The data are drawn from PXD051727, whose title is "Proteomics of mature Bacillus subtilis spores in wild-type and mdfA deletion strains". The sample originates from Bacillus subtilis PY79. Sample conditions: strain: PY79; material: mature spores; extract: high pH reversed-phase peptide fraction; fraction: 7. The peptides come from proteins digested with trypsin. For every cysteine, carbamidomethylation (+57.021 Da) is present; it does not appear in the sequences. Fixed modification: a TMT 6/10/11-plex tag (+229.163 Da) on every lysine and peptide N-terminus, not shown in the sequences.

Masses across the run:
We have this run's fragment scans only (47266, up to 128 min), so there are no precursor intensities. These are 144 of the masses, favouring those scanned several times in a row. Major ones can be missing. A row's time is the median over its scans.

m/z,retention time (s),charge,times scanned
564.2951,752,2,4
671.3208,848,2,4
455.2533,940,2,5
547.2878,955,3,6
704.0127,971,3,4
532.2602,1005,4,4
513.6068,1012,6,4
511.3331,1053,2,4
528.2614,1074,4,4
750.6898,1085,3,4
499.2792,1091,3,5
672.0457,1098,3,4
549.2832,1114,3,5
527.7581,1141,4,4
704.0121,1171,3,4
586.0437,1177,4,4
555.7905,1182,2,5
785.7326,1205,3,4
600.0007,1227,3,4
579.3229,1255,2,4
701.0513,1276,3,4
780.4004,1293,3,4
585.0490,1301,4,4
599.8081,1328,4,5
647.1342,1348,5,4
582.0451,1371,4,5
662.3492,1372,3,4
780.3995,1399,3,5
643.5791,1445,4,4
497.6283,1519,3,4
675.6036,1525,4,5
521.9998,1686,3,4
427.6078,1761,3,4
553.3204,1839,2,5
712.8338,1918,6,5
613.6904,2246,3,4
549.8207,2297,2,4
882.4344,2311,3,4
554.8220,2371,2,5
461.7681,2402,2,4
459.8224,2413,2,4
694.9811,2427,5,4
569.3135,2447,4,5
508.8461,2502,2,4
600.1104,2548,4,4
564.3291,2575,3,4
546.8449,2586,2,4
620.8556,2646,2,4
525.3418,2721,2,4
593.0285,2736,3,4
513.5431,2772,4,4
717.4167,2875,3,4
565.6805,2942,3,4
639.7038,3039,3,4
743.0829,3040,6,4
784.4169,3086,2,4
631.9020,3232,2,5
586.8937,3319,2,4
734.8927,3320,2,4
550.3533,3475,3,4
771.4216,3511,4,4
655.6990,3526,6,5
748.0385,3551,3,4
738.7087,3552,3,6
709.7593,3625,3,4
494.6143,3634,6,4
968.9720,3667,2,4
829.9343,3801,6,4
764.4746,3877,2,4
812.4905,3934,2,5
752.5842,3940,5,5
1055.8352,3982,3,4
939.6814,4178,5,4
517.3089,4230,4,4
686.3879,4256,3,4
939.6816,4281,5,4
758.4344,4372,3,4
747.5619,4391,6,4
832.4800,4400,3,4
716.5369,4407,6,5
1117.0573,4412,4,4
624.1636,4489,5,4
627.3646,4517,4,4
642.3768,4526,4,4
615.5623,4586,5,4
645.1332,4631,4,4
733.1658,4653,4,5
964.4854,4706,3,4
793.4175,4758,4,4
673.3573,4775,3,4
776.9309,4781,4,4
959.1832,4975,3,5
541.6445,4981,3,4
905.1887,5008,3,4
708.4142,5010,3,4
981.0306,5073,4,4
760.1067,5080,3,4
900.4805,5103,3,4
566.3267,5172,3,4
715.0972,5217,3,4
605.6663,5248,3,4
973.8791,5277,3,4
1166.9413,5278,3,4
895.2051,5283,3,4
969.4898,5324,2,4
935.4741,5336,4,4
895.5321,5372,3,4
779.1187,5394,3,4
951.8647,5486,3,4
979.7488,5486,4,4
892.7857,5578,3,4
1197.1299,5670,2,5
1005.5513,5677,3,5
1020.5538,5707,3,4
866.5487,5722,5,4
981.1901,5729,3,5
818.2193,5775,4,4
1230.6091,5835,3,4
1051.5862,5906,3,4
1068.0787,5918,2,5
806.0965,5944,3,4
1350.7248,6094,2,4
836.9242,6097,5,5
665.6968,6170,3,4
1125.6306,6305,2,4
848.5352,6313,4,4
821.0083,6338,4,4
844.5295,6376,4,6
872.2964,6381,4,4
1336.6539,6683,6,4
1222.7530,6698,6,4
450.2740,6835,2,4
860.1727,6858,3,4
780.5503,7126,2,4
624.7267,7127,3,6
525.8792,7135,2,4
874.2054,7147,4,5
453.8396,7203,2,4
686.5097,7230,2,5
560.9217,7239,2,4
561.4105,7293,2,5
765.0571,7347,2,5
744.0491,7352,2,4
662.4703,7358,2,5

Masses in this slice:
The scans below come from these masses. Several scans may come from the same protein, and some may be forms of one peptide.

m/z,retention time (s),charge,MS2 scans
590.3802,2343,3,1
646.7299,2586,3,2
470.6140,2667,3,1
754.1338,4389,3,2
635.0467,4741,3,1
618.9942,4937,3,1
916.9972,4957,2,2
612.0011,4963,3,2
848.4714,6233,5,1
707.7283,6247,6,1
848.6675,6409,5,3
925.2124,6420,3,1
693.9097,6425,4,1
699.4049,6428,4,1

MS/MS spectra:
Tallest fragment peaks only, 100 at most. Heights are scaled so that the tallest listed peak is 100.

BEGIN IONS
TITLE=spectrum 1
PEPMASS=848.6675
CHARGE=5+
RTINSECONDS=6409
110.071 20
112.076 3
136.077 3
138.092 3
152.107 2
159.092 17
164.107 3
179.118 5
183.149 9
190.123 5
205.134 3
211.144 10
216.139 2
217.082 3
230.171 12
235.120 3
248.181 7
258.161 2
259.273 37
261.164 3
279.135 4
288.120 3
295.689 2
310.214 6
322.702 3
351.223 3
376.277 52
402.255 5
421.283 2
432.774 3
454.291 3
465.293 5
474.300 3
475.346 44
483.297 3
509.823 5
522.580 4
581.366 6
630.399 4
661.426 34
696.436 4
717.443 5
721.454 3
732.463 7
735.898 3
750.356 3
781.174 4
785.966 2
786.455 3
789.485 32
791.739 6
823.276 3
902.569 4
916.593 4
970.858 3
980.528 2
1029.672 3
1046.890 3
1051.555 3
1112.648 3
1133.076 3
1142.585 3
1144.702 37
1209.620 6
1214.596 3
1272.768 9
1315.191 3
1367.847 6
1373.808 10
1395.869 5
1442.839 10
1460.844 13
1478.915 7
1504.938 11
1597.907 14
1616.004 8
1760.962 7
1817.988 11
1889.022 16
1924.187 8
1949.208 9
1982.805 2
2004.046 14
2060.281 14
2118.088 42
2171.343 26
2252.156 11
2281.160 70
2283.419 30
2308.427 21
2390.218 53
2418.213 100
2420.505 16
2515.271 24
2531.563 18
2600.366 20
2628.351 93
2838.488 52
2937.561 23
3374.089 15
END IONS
Peak assignments:
- 2418.213: b17
- 2628.351: b19
- 2281.160: b16
- 2390.218: a17
- 376.277: y1
- 2838.488: b21
- 475.346: y2
- 2118.088: b15
- 1144.702: b6
- 661.426: y3
- 789.485: y5
- 2515.271: b18
- 2937.561: b22
- 2600.366: a19
- 110.071: Imm-H
- 159.092: Imm-W
- 1889.022: b13
- 2004.046: b14
- 1597.907: b10
- 1460.844: b9
- 230.171: whole tag
- 1817.988: b12
- 1373.808: b8
- 211.144: PL internal
- 1442.839: b9-H2O
- 183.149: PL-CO internal
- 1272.768: b7
- 732.463: y4
- 1760.962: b11
- 1209.620: b17(2+)
- 310.214: PIV internal
- 402.255: b3(2+)
- 916.593: b4
- 902.569: y6
- 322.702: y3-NH3(2+)
- 288.120: SEA internal
- 235.120: HP internal
- 217.082: SE internal
- 1029.672: b5
- 136.077: Imm-Y
- 421.283: PLPI internal
Best candidate: SKEIIDQTSHYGAN(+0.98)NYHPLPIVISEALGAWVK
Chance of being right: 70%
Could also be: SKEIIDQTSHYGANN(+0.98)YHPLPIVISEALGAWVK, probability 30%
Same sequence; the site is what is uncertain.
Protein: Ornithine aminotransferase (rocD, P38021)

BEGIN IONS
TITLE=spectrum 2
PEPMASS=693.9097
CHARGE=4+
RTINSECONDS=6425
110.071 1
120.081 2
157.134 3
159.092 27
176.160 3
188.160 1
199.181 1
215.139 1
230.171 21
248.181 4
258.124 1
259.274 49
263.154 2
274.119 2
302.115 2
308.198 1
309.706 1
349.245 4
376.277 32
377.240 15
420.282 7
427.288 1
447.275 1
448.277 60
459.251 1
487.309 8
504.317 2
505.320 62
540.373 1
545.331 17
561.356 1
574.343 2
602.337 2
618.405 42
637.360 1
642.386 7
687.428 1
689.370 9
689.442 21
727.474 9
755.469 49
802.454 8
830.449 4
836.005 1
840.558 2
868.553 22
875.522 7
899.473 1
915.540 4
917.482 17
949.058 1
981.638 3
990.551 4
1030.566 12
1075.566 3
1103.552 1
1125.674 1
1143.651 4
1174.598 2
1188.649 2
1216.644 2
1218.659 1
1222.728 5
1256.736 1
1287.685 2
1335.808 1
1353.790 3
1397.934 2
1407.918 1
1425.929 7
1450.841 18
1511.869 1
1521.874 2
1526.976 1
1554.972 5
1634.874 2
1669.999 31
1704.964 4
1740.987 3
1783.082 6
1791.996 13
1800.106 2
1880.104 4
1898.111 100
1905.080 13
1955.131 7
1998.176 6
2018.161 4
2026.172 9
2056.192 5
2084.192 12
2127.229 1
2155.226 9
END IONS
Peak assignments:
- 1898.111: b13
- 505.320: y2
- 448.277: b2
- 755.469: b5
- 618.405: y3
- 376.277: y1
- 1669.999: b11
- 159.092: Imm-W
- 868.553: b6
- 230.171: whole tag
- 689.442: y4
- 545.331: b3
- 377.240: b1
- 1791.996: y11
- 1905.080: y12
- 2084.192: b14
- 689.370: SKED internal
- 2155.226: b15
- 727.474: a5
- 487.309: y2-H2O
- 1425.929: b9
- 875.522: y5
- 642.386: b4
- 420.282: a2
- 1783.082: b12
- 1554.972: b10
- 2056.192: a14
- 349.245: a1
- 1704.964: y10
- 2018.161: y13
- 1880.104: b13-H2O
- 990.551: y6
- 981.638: b7
- 840.558: a6
- 1397.934: a9
- 574.343: SKE internal
- 302.115: DW internal
- 602.337: KED internal
- 274.119: DW-CO internal
- 120.081: Imm-F
- 1407.918: b9-H2O
- 308.198: PPL internal
- 258.124: WA internal
- 2127.229: a15
- 1218.659: y8
- 309.706: y3(2+)
- 1526.976: a10
- 687.428: ISKE internal
Best candidate: FAPPLIISKEDLDWAIEK
Chance of being right: 99%
Could also be: none
Protein: Ornithine aminotransferase (rocD, P38021)

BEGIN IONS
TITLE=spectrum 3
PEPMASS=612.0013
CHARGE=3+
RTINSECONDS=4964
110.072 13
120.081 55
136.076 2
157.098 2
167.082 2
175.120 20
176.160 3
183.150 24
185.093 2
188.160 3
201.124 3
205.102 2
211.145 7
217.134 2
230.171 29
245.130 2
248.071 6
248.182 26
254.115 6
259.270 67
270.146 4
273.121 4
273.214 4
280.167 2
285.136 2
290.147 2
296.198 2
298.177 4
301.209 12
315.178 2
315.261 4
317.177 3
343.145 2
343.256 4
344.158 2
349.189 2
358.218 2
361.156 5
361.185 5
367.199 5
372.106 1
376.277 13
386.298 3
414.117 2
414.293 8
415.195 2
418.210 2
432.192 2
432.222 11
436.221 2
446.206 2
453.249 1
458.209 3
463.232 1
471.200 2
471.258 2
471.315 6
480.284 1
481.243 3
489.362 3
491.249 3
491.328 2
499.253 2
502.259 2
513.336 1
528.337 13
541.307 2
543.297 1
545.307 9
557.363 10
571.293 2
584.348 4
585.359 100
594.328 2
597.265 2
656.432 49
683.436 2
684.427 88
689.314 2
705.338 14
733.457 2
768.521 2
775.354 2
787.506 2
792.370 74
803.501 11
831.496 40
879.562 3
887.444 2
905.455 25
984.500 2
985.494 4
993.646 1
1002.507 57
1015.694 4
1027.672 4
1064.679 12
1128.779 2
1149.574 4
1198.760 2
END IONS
Peak assignments:
- 585.359: b5
- 684.427: b6
- 792.370: y7
- 1002.507: y9
- 120.081: Imm-F
- 656.432: a6
- 831.496: b7
- 230.171: whole tag
- 905.455: y8
- 183.150: PI-CO internal
- 175.120: y1
- 705.338: y6
- 528.337: b4
- 301.209: b1
- 803.501: a7
- 432.222: y4
- 557.363: a5
- 545.307: y5
- 414.293: b2
- 211.145: PI internal
- 471.315: b3
- 248.071: SC internal
- 361.156: ISC internal
- 361.185: y3
- 298.177: PIS internal
- 273.214: a1
- 273.121: y2-NH3
- 1149.574: y10
- 458.209: PISC internal
- 201.124: IS internal
- 386.298: a2
- 280.167: PIS-H2O internal
- 432.192: SCIA internal
- 415.195: y4-NH3
- 217.134: FP-CO internal
- 571.293: PISCI internal
- 344.158: y3-NH3
- 887.444: y8-H2O
- 984.500: y9-H2O
- 290.147: y2
- 157.098: GV internal
- 245.130: FP internal
- 343.145: ISC-H2O internal
Best candidate: ALGGGVFPISCIAADR as its M+1 isotope
Chance of being right: 99%
Could also be: none
Protein: Ornithine aminotransferase (rocD, P38021)

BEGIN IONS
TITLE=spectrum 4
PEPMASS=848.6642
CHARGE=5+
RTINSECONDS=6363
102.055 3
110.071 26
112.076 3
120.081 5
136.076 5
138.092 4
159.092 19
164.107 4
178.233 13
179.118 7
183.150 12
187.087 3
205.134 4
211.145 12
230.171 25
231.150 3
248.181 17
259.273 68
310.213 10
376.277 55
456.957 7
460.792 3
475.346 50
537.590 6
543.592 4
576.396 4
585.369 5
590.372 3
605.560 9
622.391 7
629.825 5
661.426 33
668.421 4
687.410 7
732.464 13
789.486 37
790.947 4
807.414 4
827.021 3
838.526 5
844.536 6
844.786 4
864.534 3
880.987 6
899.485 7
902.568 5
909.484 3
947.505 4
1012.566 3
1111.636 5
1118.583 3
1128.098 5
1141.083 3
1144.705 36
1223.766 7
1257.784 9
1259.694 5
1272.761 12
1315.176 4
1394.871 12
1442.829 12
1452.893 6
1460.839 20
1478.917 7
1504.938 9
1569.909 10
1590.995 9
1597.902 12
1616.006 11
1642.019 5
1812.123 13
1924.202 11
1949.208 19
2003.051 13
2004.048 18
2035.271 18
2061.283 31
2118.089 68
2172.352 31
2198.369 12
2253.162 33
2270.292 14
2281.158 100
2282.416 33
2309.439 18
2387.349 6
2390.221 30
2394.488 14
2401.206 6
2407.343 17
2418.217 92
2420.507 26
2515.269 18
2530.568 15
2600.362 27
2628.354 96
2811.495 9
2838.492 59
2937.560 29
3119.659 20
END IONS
Peak assignments:
- 2281.158: b16
- 2628.354: b19
- 2418.217: b17
- 2118.089: b15
- 2838.492: b21
- 376.277: y1
- 475.346: y2
- 789.486: y5
- 1144.705: b6
- 2253.162: a16
- 661.426: y3
- 2390.221: a17
- 2937.560: b22
- 2600.362: a19
- 110.071: Imm-H
- 230.171: whole tag
- 3119.659: b24-H2O
- 1460.839: b9
- 159.092: Imm-W
- 2004.048: b14
- 2515.269: b18
- 732.464: y4
- 1272.761: b7
- 1442.829: b9-H2O
- 211.145: PL internal
- 183.150: PL-CO internal
- 1597.902: b10
- 1569.909: a10
- 310.213: PIV internal
- 687.410: b8(2+)
- 880.987: b11(2+)
- 2401.206: b17-NH3
- 136.076: Imm-Y
- 902.568: y6
- 790.947: b10-NH3(2+)
- 1141.083: b16(2+)
- 102.055: Imm-E
Best candidate: SKEIIDQTSHYGAN(+0.98)NYHPLPIVISEALGAWVK
Chance of being right: 65%
Could also be: SKEIIDQTSHYGANN(+0.98)YHPLPIVISEALGAWVK, probability 30%
Same sequence; the site is what is uncertain.
Protein: Ornithine aminotransferase (rocD, P38021)

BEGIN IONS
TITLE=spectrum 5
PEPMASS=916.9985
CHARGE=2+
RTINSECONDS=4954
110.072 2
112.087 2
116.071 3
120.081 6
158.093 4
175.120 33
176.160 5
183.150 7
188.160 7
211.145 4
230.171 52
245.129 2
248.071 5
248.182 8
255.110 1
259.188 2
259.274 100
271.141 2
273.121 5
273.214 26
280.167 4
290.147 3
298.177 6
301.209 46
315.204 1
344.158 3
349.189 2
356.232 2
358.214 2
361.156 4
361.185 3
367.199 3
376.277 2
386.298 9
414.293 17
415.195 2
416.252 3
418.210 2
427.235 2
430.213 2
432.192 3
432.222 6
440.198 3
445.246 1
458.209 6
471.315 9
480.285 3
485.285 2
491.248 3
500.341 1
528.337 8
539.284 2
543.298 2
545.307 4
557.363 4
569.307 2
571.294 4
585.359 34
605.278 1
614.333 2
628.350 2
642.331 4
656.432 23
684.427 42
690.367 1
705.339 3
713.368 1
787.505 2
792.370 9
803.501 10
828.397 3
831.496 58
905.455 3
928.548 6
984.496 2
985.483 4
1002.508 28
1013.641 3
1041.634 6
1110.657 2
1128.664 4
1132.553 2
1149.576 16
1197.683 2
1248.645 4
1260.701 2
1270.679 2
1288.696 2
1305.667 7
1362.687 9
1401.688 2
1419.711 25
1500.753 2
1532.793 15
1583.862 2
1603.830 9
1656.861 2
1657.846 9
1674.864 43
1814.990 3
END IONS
Peak assignments:
- 831.496: b7
- 230.171: whole tag
- 301.209: b1
- 684.427: b6
- 585.359: b5
- 175.120: y1
- 1002.508: y9
- 273.214: a1
- 1419.711: y14
- 656.432: a6
- 414.293: b2
- 1149.576: y10
- 1532.793: y15
- 803.501: a7
- 471.315: b3
- 792.370: y7
- 1362.687: y13
- 386.298: a2
- 528.337: b4
- 183.150: PI-CO internal
- 1305.667: y12
- 458.209: PISC internal
- 1041.634: b9
- 120.081: Imm-F
- 432.222: y4
- 928.548: b8
- 298.177: PIS internal
- 273.121: y2-NH3
- 248.071: SC internal
- 642.331: PISCIA internal
- 571.294: PISCI internal
- 545.307: y5
- 361.156: ISC internal
- 985.483: y9-NH3
- 158.093: y1-NH3
- 1248.645: y11
- 211.145: PI internal
- 557.363: a5
- 280.167: PIS-H2O internal
- 1128.664: b10
- 705.339: y6
- 361.185: y3
- 344.158: y3-NH3
- 432.192: SCIA internal
- 905.455: y8
- 1013.641: a9
- 290.147: y2
- 984.496: y9-H2O
- 1288.696: b11
- 1260.701: a11
- 271.141: GGGV internal
- 1270.679: b11-H2O
- 415.195: y4-NH3
- 1401.688: y14-H2O
- 112.087: Imm-R-NH3
- 358.214: FPI internal
- 1110.657: b10-H2O
- 1132.553: y10-NH3
- 245.129: FP internal
- 500.341: a4
- 445.246: FPIS internal
Best candidate: ALGGGVFPISCIAADR
Chance of being right: 99%
Could also be: none
Protein: Ornithine aminotransferase (rocD, P38021)

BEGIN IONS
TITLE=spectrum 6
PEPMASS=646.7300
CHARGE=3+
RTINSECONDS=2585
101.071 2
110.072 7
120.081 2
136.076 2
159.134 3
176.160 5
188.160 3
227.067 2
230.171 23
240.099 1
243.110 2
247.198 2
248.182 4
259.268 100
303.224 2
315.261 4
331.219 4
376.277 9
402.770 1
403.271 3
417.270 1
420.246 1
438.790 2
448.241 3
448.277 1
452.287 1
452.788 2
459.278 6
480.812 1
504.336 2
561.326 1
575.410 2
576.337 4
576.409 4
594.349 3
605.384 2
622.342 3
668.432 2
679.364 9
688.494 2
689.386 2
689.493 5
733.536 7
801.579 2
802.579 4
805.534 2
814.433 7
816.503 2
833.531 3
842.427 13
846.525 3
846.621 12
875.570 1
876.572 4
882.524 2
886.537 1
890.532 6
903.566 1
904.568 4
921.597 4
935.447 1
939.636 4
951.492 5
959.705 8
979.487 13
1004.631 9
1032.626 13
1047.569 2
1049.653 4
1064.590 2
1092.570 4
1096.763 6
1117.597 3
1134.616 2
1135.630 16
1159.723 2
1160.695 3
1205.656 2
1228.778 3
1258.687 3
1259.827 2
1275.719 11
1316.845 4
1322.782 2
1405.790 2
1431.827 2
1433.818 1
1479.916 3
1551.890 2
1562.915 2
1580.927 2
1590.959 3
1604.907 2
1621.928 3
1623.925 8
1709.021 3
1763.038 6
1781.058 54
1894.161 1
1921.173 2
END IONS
Peak assignments:
- 230.171: whole tag
- 842.427: b5
- 979.487: b6
- 846.621: y3
- 376.277: y1
- 679.364: b4
- 959.705: y4
- 814.433: a5
- 733.536: y2
- 110.072: Imm-H
- 1096.763: y5
- 459.278: b2
- 951.492: a6
- 1092.570: b7
- 1316.845: y7
- 331.219: b1
- 622.342: b3
- 1590.959: y9-NH3
- 1479.916: y8
- 594.349: a3
- 101.071: Imm-Q
- 136.076: Imm-Y
- 1205.656: b8
- 303.224: a1
- 1562.915: b9
- 1259.827: y6
Best candidate: TQYGYHIIKK
Chance of being right: 99%
Could also be: none
Protein: Foldase protein PrsA (prsA, P24327)

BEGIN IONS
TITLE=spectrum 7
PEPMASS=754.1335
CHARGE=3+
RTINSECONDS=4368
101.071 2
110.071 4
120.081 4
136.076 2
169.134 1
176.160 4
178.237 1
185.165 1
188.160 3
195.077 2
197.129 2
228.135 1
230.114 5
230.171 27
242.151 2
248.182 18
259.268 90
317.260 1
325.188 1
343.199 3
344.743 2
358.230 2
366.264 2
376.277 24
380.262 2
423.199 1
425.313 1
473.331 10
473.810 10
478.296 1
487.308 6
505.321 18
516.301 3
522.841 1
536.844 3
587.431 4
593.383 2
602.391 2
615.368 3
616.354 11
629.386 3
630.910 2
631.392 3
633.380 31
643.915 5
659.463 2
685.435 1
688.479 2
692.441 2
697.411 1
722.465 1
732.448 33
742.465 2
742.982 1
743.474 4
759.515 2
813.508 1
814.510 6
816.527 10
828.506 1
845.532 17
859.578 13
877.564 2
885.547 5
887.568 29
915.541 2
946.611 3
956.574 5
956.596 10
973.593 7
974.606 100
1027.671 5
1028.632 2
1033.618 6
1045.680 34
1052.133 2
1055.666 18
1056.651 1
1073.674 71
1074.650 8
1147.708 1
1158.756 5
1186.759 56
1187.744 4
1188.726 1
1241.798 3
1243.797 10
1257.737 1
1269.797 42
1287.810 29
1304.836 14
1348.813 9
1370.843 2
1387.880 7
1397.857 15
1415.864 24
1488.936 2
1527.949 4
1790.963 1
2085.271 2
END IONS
Peak assignments:
- 974.606: b6
- 1073.674: b7
- 1186.759: b8
- 1269.797: b9-H2O
- 1045.680: a7
- 732.448: y4
- 633.380: y3
- 1287.810: b9
- 887.568: b5
- 230.171: whole tag
- 376.277: y1
- 1415.864: b10
- 1055.666: b7-H2O
- 505.321: y2
- 845.532: y5
- 1397.857: b10-H2O
- 859.578: a5
- 616.354: y3-NH3
- 956.596: b6-H2O
- 1074.650: y7
- 1387.880: a10
- 973.593: y6
- 487.308: y2-H2O
- 814.510: b12(2+)
- 230.114: TQ internal
- 956.574: y6-NH3
- 587.431: b1
- 946.611: a6
- 615.368: y3-H2O
- 343.199: LTQ internal
- 101.071: Imm-Q
- 380.262: b3(2+)
- 344.743: b2(2+)
- 759.515: b3
- 688.479: b2
- 242.151: QL internal
- 325.188: LTQ-H2O internal
- 828.506: y5-NH3
- 1056.651: b7-NH3
- 228.135: VQ internal
- 478.296: y6-H2O(2+)
Best candidate: KTAGASVLTQLVQEK
Chance of being right: 99%
Could also be: none
Protein: Foldase protein PrsA (prsA, P24327)

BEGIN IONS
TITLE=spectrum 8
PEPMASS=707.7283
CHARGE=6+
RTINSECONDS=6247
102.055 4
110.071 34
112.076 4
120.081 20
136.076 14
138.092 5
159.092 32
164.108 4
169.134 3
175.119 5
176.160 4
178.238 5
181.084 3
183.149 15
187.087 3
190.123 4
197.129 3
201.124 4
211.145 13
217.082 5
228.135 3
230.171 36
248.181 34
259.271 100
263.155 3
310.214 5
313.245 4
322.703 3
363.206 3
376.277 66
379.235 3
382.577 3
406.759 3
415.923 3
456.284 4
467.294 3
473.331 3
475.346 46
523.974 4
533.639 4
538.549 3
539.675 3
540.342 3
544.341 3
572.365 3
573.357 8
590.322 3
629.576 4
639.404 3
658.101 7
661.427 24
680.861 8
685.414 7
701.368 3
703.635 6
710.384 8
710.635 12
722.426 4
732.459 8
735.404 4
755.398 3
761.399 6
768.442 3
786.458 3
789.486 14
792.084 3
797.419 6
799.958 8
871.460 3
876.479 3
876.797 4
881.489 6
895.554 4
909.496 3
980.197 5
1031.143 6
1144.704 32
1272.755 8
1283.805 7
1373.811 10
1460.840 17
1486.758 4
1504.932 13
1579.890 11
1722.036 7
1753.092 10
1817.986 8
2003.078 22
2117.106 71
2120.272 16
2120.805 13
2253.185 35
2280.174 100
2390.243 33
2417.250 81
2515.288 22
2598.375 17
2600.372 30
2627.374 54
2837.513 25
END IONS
Peak assignments:
- 2280.174: b16
- 2417.250: b17
- 2117.106: b15
- 376.277: y1
- 2627.374: b19
- 475.346: y2
- 230.171: whole tag
- 110.071: Imm-H
- 1144.704: b6
- 159.092: Imm-W
- 2837.513: b21
- 661.427: y3
- 2003.078: b14
- 1460.840: b9
- 183.149: PL-CO internal
- 136.076: Imm-Y
- 789.486: y5
- 211.145: PL internal
- 1579.890: b10-H2O
- 1373.811: b8
- 1817.986: b12
- 1272.755: b7
- 732.459: y4
- 310.214: PIV internal
- 217.082: SE internal
- 201.124: IS internal
- 102.055: Imm-E
- 909.496: b12(2+)
- 322.703: y3-NH3(2+)
Best candidate: SKEIIDQTSHYGANNYHPLPIVISEALGAWVK as its M+3 isotope
Chance of being right: 99%
Could also be: none
Protein: Ornithine aminotransferase (rocD, P38021)

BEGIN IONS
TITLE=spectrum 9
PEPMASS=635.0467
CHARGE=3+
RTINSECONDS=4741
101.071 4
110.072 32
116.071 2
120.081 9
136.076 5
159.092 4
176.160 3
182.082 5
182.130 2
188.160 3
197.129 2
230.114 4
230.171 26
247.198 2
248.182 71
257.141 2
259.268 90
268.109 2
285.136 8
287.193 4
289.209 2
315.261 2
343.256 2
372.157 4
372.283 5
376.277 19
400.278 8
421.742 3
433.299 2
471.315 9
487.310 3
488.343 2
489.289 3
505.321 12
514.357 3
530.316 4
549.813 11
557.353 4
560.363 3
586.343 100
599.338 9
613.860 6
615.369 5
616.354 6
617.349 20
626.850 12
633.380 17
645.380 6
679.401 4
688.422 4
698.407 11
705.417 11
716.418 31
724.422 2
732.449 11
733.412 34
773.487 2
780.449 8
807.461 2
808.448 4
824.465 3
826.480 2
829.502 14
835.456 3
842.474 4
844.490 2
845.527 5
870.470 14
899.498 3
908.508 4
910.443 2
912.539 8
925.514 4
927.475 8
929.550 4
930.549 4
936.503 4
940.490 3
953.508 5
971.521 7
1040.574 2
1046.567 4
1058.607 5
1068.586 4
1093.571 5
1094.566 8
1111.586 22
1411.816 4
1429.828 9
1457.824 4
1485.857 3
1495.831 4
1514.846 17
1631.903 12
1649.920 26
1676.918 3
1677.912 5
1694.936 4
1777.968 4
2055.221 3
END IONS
Relative to scan 7, this peptide measures about 357.26 Da lighter. Recurring here: that scan's y1, y2, y3, y4 and y5. Moved by the same mass: that scan's b5 to 530.316 (b4 here), b6 to 617.349 (b5 here), b7 to 716.418 (b6 here), b8 to 829.502 (b7 here), b9 to 930.549 (b8 here).
Peak assignments:
- 716.418: b6
- 230.171: whole tag
- 617.349: b5
- 376.277: y1
- 633.380: y3
- 829.502: b7
- 505.321: y2
- 698.407: b6-H2O
- 732.449: y4
- 599.338: b5-H2O
- 912.539: b8-H2O
- 616.354: y3-NH3
- 1058.607: b9
- 845.527: y5
- 615.369: y3-H2O
- 530.316: b4
- 688.422: a6
- 930.549: b8
- 101.071: Imm-Q
- 487.310: y2-H2O
Best candidate: TAGASVLTQLVQEK
Chance of being right: 99%
Could also be: none
Protein: Foldase protein PrsA (prsA, P24327)

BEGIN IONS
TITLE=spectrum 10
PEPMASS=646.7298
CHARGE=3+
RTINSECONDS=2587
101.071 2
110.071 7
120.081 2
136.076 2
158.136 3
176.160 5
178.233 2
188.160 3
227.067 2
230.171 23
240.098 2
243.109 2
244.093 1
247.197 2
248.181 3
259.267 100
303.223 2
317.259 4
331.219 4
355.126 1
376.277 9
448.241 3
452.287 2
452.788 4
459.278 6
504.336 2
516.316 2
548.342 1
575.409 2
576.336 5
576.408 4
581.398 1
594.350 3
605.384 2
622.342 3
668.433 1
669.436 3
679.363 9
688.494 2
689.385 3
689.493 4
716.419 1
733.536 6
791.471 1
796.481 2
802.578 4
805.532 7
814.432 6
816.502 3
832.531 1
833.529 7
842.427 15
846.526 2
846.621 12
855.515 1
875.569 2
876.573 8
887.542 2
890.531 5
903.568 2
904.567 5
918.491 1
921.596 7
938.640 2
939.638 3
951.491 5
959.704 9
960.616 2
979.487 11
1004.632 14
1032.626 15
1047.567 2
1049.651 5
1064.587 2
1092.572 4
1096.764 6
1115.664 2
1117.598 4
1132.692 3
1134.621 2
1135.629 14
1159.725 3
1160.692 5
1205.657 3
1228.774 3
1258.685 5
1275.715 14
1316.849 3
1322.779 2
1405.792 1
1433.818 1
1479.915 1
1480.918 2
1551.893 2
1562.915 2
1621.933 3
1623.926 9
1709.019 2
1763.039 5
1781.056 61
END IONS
The same precursor as scan 6 and at about the same time. The peaks in common include scan 6's b9, y1, y2, y3, y4, y5, y7 and y8.
Peak assignments:
- 230.171: whole tag
- 842.427: b5
- 846.621: y3
- 979.487: b6
- 959.704: y4
- 679.363: b4
- 376.277: y1
- 110.071: Imm-H
- 1096.764: y5
- 814.432: a5
- 459.278: b2
- 733.536: y2
- 951.491: a6
- 1092.572: b7
- 331.219: b1
- 622.342: b3
- 1316.849: y7
- 1205.657: b8
- 594.350: a3
- 101.071: Imm-Q
- 303.223: a1
- 1562.915: b9
- 1480.918: y8 M+1
- 136.076: Imm-Y
- 1479.915: y8
Best candidate: TQYGYHIIKK
Chance of being right: 99%
Could also be: none
Protein: Foldase protein PrsA (prsA, P24327)

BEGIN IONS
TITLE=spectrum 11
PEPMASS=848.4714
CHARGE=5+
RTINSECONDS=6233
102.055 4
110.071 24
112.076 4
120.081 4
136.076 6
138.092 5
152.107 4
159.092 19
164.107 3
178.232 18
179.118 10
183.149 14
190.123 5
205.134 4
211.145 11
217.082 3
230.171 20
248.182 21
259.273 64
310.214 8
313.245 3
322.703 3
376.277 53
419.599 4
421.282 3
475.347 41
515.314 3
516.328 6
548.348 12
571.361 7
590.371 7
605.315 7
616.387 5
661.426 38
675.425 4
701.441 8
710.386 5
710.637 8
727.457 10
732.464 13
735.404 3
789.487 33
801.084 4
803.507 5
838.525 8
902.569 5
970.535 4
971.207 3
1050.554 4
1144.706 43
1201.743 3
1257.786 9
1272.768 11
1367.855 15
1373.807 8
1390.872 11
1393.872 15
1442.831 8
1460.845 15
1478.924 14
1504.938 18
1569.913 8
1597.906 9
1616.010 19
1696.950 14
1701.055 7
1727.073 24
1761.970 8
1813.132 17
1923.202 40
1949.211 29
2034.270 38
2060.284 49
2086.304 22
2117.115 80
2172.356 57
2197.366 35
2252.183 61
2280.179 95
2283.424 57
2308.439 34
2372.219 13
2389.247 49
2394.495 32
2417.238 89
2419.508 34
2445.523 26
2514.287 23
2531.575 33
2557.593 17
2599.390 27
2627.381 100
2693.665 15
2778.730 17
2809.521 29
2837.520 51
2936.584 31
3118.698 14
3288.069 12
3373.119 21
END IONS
Peak assignments:
- 2627.381: b19
- 2280.179: b16
- 2417.238: b17
- 2117.115: b15
- 2252.183: a16
- 376.277: y1
- 2837.520: b21
- 2389.247: a17
- 1144.706: b6
- 475.347: y2
- 661.426: y3
- 789.487: y5
- 2936.584: b22
- 2809.521: a21
- 2599.390: a19
- 110.071: Imm-H
- 2514.287: b18
- 230.171: whole tag
- 159.092: Imm-W
- 1460.845: b9
- 3118.698: b24-H2O
- 732.464: y4
- 1272.768: b7
- 1597.906: b10
- 310.214: PIV internal
- 1569.913: a10
- 1442.831: b9-H2O
- 1373.807: b8
- 136.076: Imm-Y
- 803.507: b3
- 902.569: y6
- 102.055: Imm-E
- 1050.554: b15-NH3(2+)
- 421.282: PLPI internal
- 322.703: y3-NH3(2+)
Best candidate: SKEIIDQTSHYGANNYHPLPIVISEALGAWVK
Chance of being right: 99%
Could also be: none
Protein: Ornithine aminotransferase (rocD, P38021)

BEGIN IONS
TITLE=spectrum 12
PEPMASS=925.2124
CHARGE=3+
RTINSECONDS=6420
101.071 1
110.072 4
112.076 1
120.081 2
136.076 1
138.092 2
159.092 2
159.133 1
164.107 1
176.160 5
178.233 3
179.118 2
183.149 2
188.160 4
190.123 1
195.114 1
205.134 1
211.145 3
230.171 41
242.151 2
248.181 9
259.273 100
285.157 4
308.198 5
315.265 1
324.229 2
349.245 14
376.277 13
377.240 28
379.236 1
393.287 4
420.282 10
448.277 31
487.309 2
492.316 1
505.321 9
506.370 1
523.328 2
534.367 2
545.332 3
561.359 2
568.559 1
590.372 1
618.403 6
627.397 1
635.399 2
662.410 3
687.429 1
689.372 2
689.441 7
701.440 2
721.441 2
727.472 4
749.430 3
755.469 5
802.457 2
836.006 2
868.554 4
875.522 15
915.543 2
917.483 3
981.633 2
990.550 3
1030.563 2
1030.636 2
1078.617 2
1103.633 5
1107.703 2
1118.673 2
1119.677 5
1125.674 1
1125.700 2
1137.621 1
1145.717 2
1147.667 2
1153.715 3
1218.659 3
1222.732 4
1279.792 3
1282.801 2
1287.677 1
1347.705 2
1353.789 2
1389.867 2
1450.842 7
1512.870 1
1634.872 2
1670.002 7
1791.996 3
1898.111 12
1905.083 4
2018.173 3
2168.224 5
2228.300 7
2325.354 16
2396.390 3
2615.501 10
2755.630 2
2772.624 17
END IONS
Peak assignments:
- 230.171: whole tag
- 448.277: b2
- 377.240: b1
- 2772.624: parent
- 2325.354: y16
- 875.522: y5
- 349.245: a1
- 376.277: y1
- 1898.111: b13
- 420.282: a2
- 505.321: y2
- 689.441: y4
- 1670.002: b11
- 2228.300: y15
- 618.403: y3
- 308.198: PPL internal
- 755.469: b5
- 1103.633: y7
- 868.554: b6
- 1905.083: y12
- 727.472: a5
- 545.332: b3
- 1791.996: y11
- 211.145: PL internal
- 2396.390: y17
- 2018.173: y13
- 990.550: y6
- 1218.659: y8
- 183.149: PL-CO internal
- 534.367: PPLII internal
- 159.092: Imm-W
- 1347.705: y9
- 120.081: Imm-F
- 981.633: b7
- 324.229: PLI internal
- 487.309: y2-H2O
- 689.372: SKED internal
- 379.236: APPL internal
- 195.114: PP internal
- 687.429: ISKE internal
Best candidate: FAPPLIISKEDLDWAIEK as its M+1 isotope
Chance of being right: 99%
Could also be: none
Protein: Ornithine aminotransferase (rocD, P38021)

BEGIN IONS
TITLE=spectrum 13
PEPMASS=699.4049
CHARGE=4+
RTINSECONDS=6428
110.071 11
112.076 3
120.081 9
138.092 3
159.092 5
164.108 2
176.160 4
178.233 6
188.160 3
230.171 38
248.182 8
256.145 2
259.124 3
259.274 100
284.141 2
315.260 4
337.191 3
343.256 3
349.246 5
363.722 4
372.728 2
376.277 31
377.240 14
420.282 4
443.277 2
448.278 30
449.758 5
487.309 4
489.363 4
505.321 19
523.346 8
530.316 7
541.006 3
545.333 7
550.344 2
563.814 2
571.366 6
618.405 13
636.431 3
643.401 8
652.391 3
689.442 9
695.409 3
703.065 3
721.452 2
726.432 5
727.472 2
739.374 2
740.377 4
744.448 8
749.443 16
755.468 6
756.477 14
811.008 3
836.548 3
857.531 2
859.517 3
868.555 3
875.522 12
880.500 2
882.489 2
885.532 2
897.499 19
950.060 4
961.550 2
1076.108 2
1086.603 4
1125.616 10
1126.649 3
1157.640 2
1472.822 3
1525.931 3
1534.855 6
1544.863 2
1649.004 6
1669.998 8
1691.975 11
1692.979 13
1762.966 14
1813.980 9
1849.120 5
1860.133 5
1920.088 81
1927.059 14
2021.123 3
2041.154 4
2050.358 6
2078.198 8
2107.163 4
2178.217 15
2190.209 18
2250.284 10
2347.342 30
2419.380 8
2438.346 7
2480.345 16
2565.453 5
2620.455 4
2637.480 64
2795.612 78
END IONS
Against scan 2, the neutral mass is about 21.98 Da heavier. The peaks in common include scan 2's b5, b6, b11, y1, y2, y3, y4 and y5. Moved by the same mass: scan 2's b13 to 1920.088, y11 to 1813.980, y12 to 1927.059.
Peak assignments:
- 1920.088: b13
- 230.171: whole tag
- 376.277: y1
- 2347.342: y16
- 448.278: b2
- 505.321: y2
- 377.240: b1
- 1927.059: y12
- 618.405: y3
- 875.522: y5
- 2250.284: y15
- 1125.616: y7
- 1813.980: y11
- 689.442: y4
- 120.081: Imm-F
- 1669.998: b11
- 545.333: b3
- 755.468: b5
- 159.092: Imm-W
- 349.246: a1
- 487.309: y2-H2O
- 420.282: a2
- 868.555: b6
- 727.472: a5
Best candidate: FAPPLIISKEDLDWAIEK with a sodium ion in place of a proton (+21.982 Da); the site is not settled
Chance of being right: 90%
Could also be: none
Protein: Ornithine aminotransferase (rocD, P38021)

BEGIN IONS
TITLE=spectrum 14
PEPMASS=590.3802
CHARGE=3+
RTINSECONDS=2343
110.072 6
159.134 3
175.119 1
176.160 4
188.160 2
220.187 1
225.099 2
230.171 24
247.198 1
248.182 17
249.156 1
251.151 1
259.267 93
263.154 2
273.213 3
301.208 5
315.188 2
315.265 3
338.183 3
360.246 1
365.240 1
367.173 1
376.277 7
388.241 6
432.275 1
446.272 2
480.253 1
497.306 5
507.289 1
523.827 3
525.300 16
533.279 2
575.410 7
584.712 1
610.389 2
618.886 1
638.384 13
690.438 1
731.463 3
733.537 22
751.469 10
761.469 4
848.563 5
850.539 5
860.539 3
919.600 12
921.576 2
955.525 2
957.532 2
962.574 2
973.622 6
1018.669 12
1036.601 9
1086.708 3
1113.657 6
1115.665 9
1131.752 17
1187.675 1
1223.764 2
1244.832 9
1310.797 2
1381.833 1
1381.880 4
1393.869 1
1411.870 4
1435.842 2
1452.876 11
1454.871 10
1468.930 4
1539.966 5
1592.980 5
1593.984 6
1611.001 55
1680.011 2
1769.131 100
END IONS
Peak assignments:
- 1769.131: parent
- 230.171: whole tag
- 733.537: y2
- 1131.752: y6
- 525.300: b3
- 638.384: b4
- 919.600: y4
- 1018.669: y5
- 751.469: b5
- 1244.832: y7
- 1036.601: b8
- 376.277: y1
- 110.072: Imm-H
- 388.241: b2
- 301.208: b1
- 850.539: b6
- 848.563: y3
- 497.306: a3
- 1468.930: y9
- 273.213: a1
- 338.183: SHI internal
- 263.154: b3(2+)
- 610.389: a4
- 921.576: b7
- 1393.869: b9
- 507.289: b3-H2O
- 360.246: a2
- 584.712: parent-NH3(3+)
Best candidate: ASHILVADKK
Chance of being right: 99%
Could also be: none
Protein: Foldase protein PrsA (prsA, P24327)

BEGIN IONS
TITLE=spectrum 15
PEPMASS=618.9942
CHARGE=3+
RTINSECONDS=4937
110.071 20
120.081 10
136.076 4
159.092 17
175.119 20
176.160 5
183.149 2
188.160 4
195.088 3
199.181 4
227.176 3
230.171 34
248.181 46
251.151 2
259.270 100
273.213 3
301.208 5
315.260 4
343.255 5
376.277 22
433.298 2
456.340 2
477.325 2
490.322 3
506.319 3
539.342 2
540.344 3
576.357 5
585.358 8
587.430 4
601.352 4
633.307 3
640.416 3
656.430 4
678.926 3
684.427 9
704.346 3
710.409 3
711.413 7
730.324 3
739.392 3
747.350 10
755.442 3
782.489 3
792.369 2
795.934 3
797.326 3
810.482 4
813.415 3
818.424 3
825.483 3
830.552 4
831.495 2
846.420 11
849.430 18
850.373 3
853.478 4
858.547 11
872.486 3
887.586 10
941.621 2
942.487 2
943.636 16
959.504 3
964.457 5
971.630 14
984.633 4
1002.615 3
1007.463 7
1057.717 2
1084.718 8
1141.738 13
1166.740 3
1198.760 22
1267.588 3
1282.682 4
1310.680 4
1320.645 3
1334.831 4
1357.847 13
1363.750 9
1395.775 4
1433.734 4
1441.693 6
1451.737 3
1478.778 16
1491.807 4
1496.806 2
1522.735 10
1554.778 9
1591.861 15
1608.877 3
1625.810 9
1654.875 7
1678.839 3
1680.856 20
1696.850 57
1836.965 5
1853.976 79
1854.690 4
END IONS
Peak assignments: none
Best candidate: not identified

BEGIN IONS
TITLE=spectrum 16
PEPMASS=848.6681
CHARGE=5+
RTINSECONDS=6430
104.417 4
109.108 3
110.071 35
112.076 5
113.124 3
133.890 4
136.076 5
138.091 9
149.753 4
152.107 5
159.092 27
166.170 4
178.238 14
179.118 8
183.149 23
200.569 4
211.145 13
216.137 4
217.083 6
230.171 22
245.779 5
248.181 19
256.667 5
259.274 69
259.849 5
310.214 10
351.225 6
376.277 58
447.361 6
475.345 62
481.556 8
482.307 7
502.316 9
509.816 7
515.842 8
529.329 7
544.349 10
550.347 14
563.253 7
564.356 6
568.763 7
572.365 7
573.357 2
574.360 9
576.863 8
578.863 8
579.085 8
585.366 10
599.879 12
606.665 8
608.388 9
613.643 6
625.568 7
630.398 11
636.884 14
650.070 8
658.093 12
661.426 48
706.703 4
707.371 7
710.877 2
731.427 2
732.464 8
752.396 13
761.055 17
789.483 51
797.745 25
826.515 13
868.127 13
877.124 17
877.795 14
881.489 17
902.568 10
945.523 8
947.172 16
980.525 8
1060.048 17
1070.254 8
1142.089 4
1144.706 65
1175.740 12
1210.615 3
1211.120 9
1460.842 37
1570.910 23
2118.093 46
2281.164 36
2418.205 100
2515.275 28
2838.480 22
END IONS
Relative to scan 11, this peptide measures about 0.98 Da heavier. Recurring here: scan 11's b6, b9, y1, y2, y3, y4, y5 and y6. Shifted by that mass: scan 11's b15 to 2118.093, b16 to 2281.164, b17 to 2418.205, b18 to 2515.275, b21 to 2838.480.
Peak assignments:
- 2418.205: b17
- 1144.706: b6
- 475.345: y2
- 376.277: y1
- 789.483: y5
- 661.426: y3
- 2118.093: b15
- 1460.842: b9
- 2281.164: b16
- 110.071: Imm-H
- 2515.275: b18
- 159.092: Imm-W
- 183.149: PL-CO internal
- 230.171: whole tag
- 2838.480: b21
- 761.055: b16(3+)
- 881.489: y22(3+)
- 636.884: b7(2+)
- 211.145: PL internal
- 310.214: PIV internal
- 902.568: y6
- 732.464: y4
- 606.665: b12(3+)
- 217.083: SE internal
- 136.076: Imm-Y
- 706.703: b15(3+)
Best candidate: SKEIIDQTSHYGANN(+0.98)YHPLPIVISEALGAWVK
Chance of being right: 55%
Could also be: SKEIIDQTSHYGAN(+0.98)NYHPLPIVISEALGAWVK, probability 35%
Same sequence; the site is what is uncertain.
Protein: Ornithine aminotransferase (rocD, P38021)

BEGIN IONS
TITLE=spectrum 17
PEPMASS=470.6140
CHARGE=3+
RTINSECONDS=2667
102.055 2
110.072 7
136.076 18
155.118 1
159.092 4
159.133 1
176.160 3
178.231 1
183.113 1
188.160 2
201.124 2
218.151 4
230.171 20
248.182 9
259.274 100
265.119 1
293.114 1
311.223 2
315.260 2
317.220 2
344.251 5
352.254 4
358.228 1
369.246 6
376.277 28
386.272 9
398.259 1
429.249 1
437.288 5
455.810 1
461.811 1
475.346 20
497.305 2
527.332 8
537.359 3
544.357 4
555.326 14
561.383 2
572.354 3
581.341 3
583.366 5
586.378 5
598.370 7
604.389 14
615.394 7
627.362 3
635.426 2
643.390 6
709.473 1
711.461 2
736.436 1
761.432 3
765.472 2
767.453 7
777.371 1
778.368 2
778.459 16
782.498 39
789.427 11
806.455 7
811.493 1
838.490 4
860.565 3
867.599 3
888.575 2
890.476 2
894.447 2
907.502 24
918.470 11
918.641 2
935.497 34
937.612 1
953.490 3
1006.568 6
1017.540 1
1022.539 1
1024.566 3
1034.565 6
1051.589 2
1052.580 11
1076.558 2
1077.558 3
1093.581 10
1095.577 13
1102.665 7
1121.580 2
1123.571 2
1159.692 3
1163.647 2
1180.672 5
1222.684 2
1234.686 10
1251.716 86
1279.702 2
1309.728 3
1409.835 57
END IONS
Peak assignments:
- 1409.835: parent
- 935.497: b5
- 376.277: y1
- 907.502: a5
- 475.346: y2
- 230.171: whole tag
- 136.076: Imm-Y
- 778.459: a4
- 604.389: y3
- 555.326: b2-NH3
- 789.427: b4-NH3
- 918.470: b5-NH3
- 386.272: b1
- 615.394: a3
- 806.455: b4
- 767.453: y4
- 1006.568: y6-H2O
- 643.390: b3
- 1034.565: b6
- 586.378: y3-H2O
- 159.092: Imm-W
- 544.357: a2
- 838.490: y5
- 1024.566: y6
- 572.354: b2
- 102.055: Imm-E
- 1017.540: b6-NH3
Best candidate: RWAYEVK
Chance of being right: 99%
Could also be: none
Protein: Ornithine aminotransferase (rocD, P38021)

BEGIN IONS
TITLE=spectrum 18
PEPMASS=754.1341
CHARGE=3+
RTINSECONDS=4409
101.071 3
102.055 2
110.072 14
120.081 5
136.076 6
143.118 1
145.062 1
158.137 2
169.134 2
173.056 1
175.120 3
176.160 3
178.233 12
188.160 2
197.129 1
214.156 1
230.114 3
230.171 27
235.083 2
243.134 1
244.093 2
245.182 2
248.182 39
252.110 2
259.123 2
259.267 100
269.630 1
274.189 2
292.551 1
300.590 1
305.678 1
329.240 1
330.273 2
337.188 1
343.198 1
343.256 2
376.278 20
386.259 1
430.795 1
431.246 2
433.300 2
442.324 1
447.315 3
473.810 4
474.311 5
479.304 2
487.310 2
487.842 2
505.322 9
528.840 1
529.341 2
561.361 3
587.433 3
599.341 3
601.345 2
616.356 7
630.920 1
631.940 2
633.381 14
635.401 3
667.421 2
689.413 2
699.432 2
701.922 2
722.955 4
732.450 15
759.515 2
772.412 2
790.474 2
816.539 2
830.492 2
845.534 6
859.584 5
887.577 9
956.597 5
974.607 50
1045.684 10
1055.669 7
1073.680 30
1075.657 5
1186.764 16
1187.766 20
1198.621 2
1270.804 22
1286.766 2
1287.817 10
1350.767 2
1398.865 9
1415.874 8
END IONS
The same precursor as scan 7. Recurring here: that scan's b8, b9, b10, y1, y2, y3, y4 and y5.
Peak assignments:
- 974.607: b6
- 1073.680: b7
- 230.171: whole tag
- 376.278: y1
- 1187.766: b8 M+1
- 1186.764: b8
- 732.450: y4
- 633.381: y3
- 1045.684: a7
- 1287.817: b9
- 505.322: y2
- 887.577: b5
- 1415.874: b10
- 1055.669: b7-H2O
- 616.356: y3-NH3
- 845.534: y5
- 859.584: a5
- 956.597: b6-H2O
- 635.401: b9-H2O(2+)
- 230.114: TAG internal
- 587.433: b1
- 101.071: Imm-Q
- 816.539: b4
- 699.432: b10-H2O(2+)
- 102.055: Imm-E
- 759.515: b3
- 487.310: y2-H2O
- 343.198: LTQ internal
Best candidate: KTAGASVLTQLVQEK
Chance of being right: 99%
Could also be: none
Protein: Foldase protein PrsA (prsA, P24327)

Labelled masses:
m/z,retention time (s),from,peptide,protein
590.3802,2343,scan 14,ASHILVADKK,prsA
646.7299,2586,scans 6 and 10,TQYGYHIIKK,prsA
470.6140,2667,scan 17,RWAYEVK,rocD
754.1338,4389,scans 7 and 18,KTAGASVLTQLVQEK,prsA
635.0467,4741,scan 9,TAGASVLTQLVQEK,prsA
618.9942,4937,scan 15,no label,-
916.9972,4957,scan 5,ALGGGVFPISCIAADR,rocD
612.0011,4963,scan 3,ALGGGVFPISCIAADR as its M+1 isotope,rocD
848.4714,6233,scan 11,SKEIIDQTSHYGANNYHPLPIVISEALGAWVK,rocD
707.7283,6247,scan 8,SKEIIDQTSHYGANNYHPLPIVISEALGAWVK as its M+3 isotope,rocD
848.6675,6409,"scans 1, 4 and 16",SKEIIDQTSHYGAN(+0.98)NYHPLPIVISEALGAWVK (site uncertain),rocD
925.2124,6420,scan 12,FAPPLIISKEDLDWAIEK as its M+1 isotope,rocD
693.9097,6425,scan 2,FAPPLIISKEDLDWAIEK,rocD
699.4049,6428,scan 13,FAPPLIISKEDLDWAIEK with a sodium ion in place of a proton (+21.982 Da) (unlocalised),rocD

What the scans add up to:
- Scans 1, 2, 3, 4, 5, 8, 11, 12, 13, 16 and 17: 4 peptides of Ornithine aminotransferase (rocD, P38021). These scans cover residues 7-38, 122-128, 259-274 and 376-393 of its 401 residues.
- Scans 6, 7, 9, 10, 14 and 18: 4 peptides of Foldase protein PrsA (prsA, P24327). These scans cover residues 47-61, 139-148 and 213-222 of its 292 residues.